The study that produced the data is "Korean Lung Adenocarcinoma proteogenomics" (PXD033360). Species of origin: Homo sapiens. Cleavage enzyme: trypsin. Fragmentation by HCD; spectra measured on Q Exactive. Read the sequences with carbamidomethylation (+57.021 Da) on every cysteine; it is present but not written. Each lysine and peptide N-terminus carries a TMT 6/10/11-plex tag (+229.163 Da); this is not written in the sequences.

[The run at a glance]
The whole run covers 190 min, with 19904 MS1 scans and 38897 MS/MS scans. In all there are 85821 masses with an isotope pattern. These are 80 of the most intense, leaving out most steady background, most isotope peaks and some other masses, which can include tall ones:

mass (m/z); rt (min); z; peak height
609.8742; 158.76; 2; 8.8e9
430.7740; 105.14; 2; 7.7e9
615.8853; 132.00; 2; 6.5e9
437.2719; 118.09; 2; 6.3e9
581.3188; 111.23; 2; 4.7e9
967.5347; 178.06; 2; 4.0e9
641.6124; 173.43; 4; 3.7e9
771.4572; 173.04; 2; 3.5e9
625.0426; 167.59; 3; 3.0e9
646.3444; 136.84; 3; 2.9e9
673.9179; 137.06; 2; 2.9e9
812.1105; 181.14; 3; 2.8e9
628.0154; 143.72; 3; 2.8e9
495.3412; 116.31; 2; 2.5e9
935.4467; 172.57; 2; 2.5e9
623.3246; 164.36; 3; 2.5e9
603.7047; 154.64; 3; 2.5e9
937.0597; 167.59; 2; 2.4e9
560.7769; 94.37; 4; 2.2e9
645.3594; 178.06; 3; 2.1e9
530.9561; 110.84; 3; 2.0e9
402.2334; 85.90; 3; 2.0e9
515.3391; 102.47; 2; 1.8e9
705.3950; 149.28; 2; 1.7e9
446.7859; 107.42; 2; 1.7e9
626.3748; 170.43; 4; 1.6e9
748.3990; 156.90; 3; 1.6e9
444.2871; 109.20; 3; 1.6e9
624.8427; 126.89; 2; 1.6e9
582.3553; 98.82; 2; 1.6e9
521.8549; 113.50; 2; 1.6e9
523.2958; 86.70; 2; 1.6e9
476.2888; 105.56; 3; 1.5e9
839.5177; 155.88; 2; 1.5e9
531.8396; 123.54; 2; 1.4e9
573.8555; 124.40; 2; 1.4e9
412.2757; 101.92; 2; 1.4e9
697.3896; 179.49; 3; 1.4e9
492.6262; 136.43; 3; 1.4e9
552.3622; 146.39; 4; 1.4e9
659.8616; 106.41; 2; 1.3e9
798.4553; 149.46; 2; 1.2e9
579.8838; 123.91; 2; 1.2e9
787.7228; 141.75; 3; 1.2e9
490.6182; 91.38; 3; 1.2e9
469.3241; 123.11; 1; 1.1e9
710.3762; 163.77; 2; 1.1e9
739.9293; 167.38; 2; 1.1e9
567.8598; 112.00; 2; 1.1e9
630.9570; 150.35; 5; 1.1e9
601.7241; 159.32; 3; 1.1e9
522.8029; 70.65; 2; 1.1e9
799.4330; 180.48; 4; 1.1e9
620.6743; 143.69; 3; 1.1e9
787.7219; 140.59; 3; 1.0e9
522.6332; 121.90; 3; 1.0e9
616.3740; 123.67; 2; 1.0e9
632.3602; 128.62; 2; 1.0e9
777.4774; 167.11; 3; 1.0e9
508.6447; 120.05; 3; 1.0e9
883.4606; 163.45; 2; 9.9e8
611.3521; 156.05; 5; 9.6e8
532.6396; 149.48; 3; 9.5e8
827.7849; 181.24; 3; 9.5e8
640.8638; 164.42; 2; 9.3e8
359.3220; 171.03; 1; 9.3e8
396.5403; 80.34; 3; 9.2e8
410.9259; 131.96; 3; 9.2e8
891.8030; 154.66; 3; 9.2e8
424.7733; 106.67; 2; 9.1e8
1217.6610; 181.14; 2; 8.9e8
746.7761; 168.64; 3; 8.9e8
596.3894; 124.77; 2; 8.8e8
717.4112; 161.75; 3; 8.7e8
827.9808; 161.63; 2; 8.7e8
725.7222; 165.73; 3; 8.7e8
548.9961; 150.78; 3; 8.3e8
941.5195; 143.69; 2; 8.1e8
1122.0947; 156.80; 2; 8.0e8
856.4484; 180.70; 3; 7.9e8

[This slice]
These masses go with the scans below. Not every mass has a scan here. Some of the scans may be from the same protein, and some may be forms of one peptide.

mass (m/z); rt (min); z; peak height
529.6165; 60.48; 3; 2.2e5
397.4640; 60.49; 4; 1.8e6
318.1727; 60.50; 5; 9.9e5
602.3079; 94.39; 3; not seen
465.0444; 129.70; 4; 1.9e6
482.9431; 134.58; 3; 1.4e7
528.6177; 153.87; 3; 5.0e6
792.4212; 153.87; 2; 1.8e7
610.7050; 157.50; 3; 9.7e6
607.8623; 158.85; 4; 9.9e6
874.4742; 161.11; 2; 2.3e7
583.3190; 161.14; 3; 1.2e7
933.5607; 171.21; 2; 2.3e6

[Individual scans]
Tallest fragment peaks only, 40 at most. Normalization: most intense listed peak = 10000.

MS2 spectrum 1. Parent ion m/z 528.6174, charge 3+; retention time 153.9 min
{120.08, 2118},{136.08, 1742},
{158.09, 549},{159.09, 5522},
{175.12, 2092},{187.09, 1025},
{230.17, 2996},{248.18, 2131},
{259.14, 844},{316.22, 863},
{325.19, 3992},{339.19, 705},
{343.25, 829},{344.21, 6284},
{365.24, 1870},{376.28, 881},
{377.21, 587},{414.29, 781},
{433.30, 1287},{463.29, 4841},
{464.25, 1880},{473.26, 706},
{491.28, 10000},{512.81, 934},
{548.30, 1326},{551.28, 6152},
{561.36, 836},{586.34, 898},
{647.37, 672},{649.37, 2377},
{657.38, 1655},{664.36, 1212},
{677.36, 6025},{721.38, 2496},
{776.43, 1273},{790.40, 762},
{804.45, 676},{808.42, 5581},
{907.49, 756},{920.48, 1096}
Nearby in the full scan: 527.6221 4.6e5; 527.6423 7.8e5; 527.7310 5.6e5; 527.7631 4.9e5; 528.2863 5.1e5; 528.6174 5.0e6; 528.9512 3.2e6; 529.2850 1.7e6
Identified fragments: {"imm. F": 120.08, "y1-NH3": 158.09, "imm. W": 159.09, "y1": 175.12, "whole tag": 230.17, "y2-NH3": 259.14, "a1": 316.22, "b1": 344.21, "y3": 377.21, "a2": 463.29, "y4": 464.25, "b2": 491.28, "y5": 551.28, "a3": 649.37, "y6": 664.36, "b3": 677.36, "y7": 721.38, "b4": 776.43, "y8-H2O": 790.40, "y8": 808.42, "y9": 907.49, "b6": 920.48}
Candidate: NFWVSGLSSTTR (99%)
From: Scaffold attachment factor B1 (SAFB, Q15424)

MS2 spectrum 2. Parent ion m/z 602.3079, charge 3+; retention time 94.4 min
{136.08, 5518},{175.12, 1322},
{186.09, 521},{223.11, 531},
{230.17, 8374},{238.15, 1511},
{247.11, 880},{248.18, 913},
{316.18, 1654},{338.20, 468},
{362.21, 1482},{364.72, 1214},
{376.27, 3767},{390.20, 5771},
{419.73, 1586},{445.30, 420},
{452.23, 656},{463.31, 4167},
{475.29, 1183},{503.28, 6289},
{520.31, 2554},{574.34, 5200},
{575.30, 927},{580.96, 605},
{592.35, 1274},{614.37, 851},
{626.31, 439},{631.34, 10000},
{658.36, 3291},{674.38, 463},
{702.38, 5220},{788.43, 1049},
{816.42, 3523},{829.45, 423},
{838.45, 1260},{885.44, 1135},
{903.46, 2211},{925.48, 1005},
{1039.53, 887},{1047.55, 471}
Identified fragments: {"imm. Y": 136.08, "internal AN": 186.09, "whole tag": 230.17, "a1": 362.21, "y1": 376.27, "b1": 390.20, "y2-H2O": 445.30, "y2": 463.31, "a2": 475.29, "b2": 503.28, "y3-H2O": 574.34, "y3": 592.35, "b3": 631.34, "a4": 674.38, "b4": 702.38, "a5": 788.43, "b5": 816.42, "y5-CH4SO": 838.45, "b6-H2O": 885.44, "b6": 903.46, "y6-CH4SO": 925.48, "y7-CH4SO": 1039.53}
Candidate: CLQANSYM[Oxidation]ESK (90%)
From: Cx9C motif-containing protein 4 (CMC4, P56277)

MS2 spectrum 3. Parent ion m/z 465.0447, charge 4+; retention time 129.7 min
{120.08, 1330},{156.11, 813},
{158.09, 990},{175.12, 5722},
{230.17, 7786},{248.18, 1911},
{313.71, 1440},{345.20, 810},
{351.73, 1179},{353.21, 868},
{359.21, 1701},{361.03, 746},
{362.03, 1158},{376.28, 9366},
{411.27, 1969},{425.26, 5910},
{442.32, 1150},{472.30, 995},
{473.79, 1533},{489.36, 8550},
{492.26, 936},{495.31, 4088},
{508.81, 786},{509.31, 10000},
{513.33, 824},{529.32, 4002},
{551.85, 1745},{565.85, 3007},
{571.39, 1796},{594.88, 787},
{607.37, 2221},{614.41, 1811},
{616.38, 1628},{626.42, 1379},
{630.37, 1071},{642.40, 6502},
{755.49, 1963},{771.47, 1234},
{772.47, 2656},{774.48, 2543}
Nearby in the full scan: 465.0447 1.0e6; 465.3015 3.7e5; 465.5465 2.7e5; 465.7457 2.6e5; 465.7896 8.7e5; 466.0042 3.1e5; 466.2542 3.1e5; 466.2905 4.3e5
Identified fragments: {"imm. F": 120.08, "whole tag": 230.17, "y3^2": 313.71, "b1": 345.20, "b2^2": 351.73, "y1": 376.28, "b3^2": 425.26, "b4^2": 473.79, "y2": 489.36, "b5^2": 509.31, "b6^2": 565.85, "b7-H2O^2": 607.37, "b7^2": 616.38, "y3": 626.42}
Candidate: DKFPAITHLK (99%)
From: Mediator of RNA polymerase II transcription subunit 16 (MED16, Q9Y2X0)

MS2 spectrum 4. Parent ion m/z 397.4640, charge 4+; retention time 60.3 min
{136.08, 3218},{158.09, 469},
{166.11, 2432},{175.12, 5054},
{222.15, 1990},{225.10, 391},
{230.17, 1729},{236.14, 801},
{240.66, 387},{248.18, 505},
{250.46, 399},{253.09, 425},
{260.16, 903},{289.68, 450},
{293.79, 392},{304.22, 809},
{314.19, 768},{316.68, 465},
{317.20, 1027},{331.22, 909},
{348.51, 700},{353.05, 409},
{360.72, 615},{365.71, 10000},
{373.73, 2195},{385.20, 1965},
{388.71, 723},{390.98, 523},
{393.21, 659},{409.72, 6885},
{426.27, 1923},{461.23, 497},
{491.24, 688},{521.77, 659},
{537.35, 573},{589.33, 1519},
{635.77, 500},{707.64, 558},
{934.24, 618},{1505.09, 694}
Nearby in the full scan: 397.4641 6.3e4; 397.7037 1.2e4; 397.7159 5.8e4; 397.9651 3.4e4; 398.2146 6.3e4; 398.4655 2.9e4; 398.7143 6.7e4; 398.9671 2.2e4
Identified fragments: {"imm. Y": 136.08, "y1-NH3": 158.09, "y2^2": 166.11, "y1": 175.12, "b2^2": 222.15, "internal HS": 225.10, "whole tag": 230.17, "internal DH": 253.09, "y2-NH3": 314.19, "y5^2": 316.68, "y2": 331.22, "y6^2": 385.20, "parent-NH3^4": 393.21, "b5^2": 409.72, "b2-NH3": 426.27, "y8^2": 491.24, "b7^2": 521.77, "b3-NH3": 589.33}
Candidate: GRYPDHSVDRR (99%)
From: Scaffold attachment factor B1 (SAFB, Q15424)

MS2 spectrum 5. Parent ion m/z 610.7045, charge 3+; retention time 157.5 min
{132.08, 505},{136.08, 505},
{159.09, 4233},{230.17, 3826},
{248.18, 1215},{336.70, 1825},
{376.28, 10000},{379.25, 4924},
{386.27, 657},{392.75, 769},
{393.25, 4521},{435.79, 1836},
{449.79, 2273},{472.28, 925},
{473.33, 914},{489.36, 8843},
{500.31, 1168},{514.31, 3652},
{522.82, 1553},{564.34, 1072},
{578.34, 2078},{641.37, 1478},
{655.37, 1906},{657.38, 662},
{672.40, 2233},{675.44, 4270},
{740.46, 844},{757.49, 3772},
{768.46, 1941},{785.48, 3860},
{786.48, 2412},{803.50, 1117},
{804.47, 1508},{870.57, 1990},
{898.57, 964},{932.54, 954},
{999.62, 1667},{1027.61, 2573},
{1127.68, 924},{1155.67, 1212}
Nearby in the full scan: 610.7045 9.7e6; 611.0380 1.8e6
Identified fragments: {"imm. W": 159.09, "whole tag": 230.17, "b5^2": 336.70, "y1": 376.28, "b1": 386.27, "b6^2": 393.25, "b7^2": 449.79, "y2": 489.36, "b8^2": 514.31, "b9^2": 578.34, "b5-NH3": 655.37, "b5": 672.40, "y3": 675.44, "a6": 757.49, "b6-NH3": 768.46, "b6": 785.48, "y4-NH3": 786.48, "y4": 803.50, "a7": 870.57, "b7": 898.57, "y5": 932.54, "a8": 999.62, "b8": 1027.61, "a9": 1127.68, "b9": 1155.67}
Candidate: RGTAGLLEQWLK (99%)
From: Abasic site processing protein HMCES (HMCES, Q96FZ2)

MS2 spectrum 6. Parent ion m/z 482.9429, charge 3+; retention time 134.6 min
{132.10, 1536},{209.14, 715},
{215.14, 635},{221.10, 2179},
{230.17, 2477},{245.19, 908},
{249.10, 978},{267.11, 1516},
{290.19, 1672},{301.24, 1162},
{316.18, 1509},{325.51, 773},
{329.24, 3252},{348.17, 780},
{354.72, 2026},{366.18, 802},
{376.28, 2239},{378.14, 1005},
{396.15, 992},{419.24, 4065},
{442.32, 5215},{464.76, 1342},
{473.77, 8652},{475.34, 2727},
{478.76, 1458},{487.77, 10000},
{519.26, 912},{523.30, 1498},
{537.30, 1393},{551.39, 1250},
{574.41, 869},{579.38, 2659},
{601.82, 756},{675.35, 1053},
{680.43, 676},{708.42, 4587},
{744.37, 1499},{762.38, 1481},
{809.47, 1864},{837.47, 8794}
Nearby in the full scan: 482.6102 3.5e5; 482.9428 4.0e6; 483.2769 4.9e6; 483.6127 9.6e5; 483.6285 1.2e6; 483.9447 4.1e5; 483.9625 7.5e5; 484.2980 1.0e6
Identified fragments: {"y1": 132.10, "whole tag": 230.17, "y2": 245.19, "internal HE-H2O": 249.10, "internal HE": 267.11, "b3^2": 290.19, "a1": 301.24, "b1": 329.24, "internal EHV-H2O": 348.17, "b4^2": 354.72, "internal EHV": 366.18, "internal HEE-H2O": 378.14, "internal HEE": 396.15, "b5^2": 419.24, "b2": 442.32, "b6-H2O^2": 478.76, "b6^2": 487.77, "b7^2": 537.30, "a3": 551.39, "b3": 579.38, "b8^2": 601.82, "a4": 680.43, "b4": 708.42, "a5": 809.47, "b5": 837.47}
Candidate: VLHEEHVELL (99%)
From: Biliverdin reductase A (BLVRA, P53004)

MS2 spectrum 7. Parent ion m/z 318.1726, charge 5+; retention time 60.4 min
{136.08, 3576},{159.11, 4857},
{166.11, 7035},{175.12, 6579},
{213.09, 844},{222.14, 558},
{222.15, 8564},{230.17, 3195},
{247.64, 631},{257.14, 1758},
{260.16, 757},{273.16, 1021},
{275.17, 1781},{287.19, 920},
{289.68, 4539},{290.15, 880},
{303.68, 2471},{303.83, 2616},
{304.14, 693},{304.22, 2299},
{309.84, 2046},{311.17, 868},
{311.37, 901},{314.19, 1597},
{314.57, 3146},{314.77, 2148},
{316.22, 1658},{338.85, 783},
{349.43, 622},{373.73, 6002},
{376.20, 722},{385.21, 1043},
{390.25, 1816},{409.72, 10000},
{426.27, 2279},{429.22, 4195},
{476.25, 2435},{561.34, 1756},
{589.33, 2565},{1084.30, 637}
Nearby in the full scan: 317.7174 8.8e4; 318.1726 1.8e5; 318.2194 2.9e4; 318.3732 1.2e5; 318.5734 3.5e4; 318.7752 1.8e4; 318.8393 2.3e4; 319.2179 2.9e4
Same neutral mass as scan 4, in a different charge state and at about the same time. Shared peaks include that scan's b2^2, b5^2, y1, y2^2 and y6^2.
Identified fragments: {"imm. Y": 136.08, "y2^2": 166.11, "y1": 175.12, "internal PD": 213.09, "b2^2": 222.15, "whole tag": 230.17, "y6^3": 257.14, "y4^2": 273.16, "b1": 287.19, "b3^2": 303.68, "y2-NH3": 314.19, "parent-H2O^5": 314.57, "parent-H2O^5 isotope": 314.77, "y6-H2O^2": 376.20, "y6^2": 385.21, "b5^2": 409.72, "b2-NH3": 426.27, "y3-NH3": 429.22, "b3-NH3": 589.33}
Candidate: GRYPDHSVDRR (99%)
From: Scaffold attachment factor B1 (SAFB, Q15424)

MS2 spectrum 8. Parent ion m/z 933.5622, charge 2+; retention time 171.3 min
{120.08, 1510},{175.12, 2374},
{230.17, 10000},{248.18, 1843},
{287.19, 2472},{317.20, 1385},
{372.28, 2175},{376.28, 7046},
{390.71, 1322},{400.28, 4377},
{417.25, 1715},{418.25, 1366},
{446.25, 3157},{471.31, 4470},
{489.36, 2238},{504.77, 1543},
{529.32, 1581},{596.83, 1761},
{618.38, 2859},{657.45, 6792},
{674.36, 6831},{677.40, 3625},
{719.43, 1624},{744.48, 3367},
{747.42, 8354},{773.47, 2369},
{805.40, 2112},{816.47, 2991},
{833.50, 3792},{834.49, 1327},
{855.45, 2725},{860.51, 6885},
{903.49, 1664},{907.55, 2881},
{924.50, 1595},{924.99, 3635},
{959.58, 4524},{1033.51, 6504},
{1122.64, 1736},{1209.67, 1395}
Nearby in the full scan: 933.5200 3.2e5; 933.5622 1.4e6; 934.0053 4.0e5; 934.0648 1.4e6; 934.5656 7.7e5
Identified fragments: {"imm. F": 120.08, "whole tag": 230.17, "b1": 287.19, "a2": 372.28, "y1": 376.28, "b2": 400.28, "b3": 471.31, "y2": 489.36, "b4": 618.38, "y4": 657.45, "a5": 719.43, "y5": 744.48, "b5": 747.42, "b6": 860.51, "y6": 907.55, "b7": 959.58, "b8": 1122.64, "b9": 1209.67}
Candidate: GLAFELVYSPAIK (99%)
From: Ribonuclease P protein subunit p30 (RPP30, P78346)

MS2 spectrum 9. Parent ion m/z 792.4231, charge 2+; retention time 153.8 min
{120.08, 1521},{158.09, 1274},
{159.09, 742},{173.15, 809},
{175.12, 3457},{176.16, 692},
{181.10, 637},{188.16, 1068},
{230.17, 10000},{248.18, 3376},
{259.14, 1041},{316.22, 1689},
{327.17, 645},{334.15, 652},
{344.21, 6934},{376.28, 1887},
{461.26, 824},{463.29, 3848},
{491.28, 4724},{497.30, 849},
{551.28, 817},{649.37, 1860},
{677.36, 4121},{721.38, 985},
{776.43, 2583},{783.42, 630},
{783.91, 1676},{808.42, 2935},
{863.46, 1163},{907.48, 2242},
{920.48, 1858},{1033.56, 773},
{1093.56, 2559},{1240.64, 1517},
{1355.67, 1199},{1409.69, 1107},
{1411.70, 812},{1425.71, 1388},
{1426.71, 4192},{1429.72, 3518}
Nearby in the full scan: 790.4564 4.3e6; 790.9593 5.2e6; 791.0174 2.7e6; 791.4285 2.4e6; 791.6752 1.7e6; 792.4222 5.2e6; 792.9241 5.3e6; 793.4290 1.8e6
The same neutral mass as scan 1, at another charge and at about the same time. Recurring here: that scan's b3, b4, b6, y1, y5, y7, y8 and y9.
Identified fragments: {"imm. F": 120.08, "y1-NH3": 158.09, "imm. W": 159.09, "y1": 175.12, "whole tag": 230.17, "y2-NH3": 259.14, "a1": 316.22, "internal FW": 334.15, "b1": 344.21, "a2": 463.29, "b2": 491.28, "y5": 551.28, "a3": 649.37, "b3": 677.36, "y7": 721.38, "b4": 776.43, "parent-H2O^2": 783.42, "parent-NH3^2": 783.91, "y8": 808.42, "b5": 863.46, "y9": 907.48, "b6": 920.48, "b7": 1033.56, "y10": 1093.56, "y11": 1240.64}
Candidate: NFWVSGLSSTTR (99%)
From: Scaffold attachment factor B1 (SAFB, Q15424)

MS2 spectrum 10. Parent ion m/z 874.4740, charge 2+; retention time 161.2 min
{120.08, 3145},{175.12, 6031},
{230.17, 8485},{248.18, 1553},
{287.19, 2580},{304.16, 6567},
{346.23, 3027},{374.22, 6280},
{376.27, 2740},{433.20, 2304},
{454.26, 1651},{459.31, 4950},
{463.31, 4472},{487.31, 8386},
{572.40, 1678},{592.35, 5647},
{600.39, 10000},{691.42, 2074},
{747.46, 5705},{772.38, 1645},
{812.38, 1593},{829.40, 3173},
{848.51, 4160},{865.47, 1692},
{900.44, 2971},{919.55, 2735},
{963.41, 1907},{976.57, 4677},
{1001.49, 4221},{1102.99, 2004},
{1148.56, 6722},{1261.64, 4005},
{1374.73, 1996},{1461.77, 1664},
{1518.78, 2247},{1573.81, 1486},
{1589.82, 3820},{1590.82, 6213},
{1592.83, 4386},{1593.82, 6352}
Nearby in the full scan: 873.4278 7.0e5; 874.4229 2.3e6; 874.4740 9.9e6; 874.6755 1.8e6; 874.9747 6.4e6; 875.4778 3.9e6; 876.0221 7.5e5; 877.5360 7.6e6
Identified fragments: {"imm. F": 120.08, "y1": 175.12, "whole tag": 230.17, "b1": 287.19, "y2": 304.16, "a2": 346.23, "b2": 374.22, "y3": 433.20, "a3": 459.31, "b3": 487.31, "a4": 572.40, "b4": 600.39, "b5": 747.46, "y6": 772.38, "y7-NH3": 812.38, "y7": 829.40, "b6": 848.51, "parent-H2O^2": 865.47, "y8": 900.44, "b7": 919.55, "b8": 976.57, "y9": 1001.49, "y10": 1148.56, "y11": 1261.64, "y12": 1374.73, "y13": 1461.77}
Candidate: GSLLFTAGPLEEER (99%)
From: Biliverdin reductase A (BLVRA, P53004)

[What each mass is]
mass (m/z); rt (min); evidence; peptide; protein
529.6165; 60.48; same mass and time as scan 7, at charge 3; GRYPDHSVDRR; SAFB
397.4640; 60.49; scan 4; GRYPDHSVDRR; SAFB
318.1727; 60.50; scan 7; GRYPDHSVDRR; SAFB
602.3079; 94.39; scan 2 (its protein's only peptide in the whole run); CLQANSYM[Oxidation]ESK; CMC4 (rests on one peptide)
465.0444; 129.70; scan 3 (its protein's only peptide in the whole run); DKFPAITHLK; MED16 (rests on one peptide)
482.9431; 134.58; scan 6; VLHEEHVELL; BLVRA
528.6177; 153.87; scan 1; NFWVSGLSSTTR; SAFB
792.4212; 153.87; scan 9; NFWVSGLSSTTR; SAFB
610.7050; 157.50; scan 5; RGTAGLLEQWLK; HMCES
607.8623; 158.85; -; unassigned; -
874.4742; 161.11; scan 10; GSLLFTAGPLEEER; BLVRA
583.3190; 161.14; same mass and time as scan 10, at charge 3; GSLLFTAGPLEEER; BLVRA
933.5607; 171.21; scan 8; GLAFELVYSPAIK; RPP30

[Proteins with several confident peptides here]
- Scans 1, 4, 7 and 9: 2 peptides of Scaffold attachment factor B1 (SAFB, Q15424). These scans cover residues 407-418 and 755-765 of its 915 residues.
- Scans 6 and 10: 2 peptides of Biliverdin reductase A (BLVRA, P53004). These scans cover residues 120-129 and 148-161 of its 296 residues.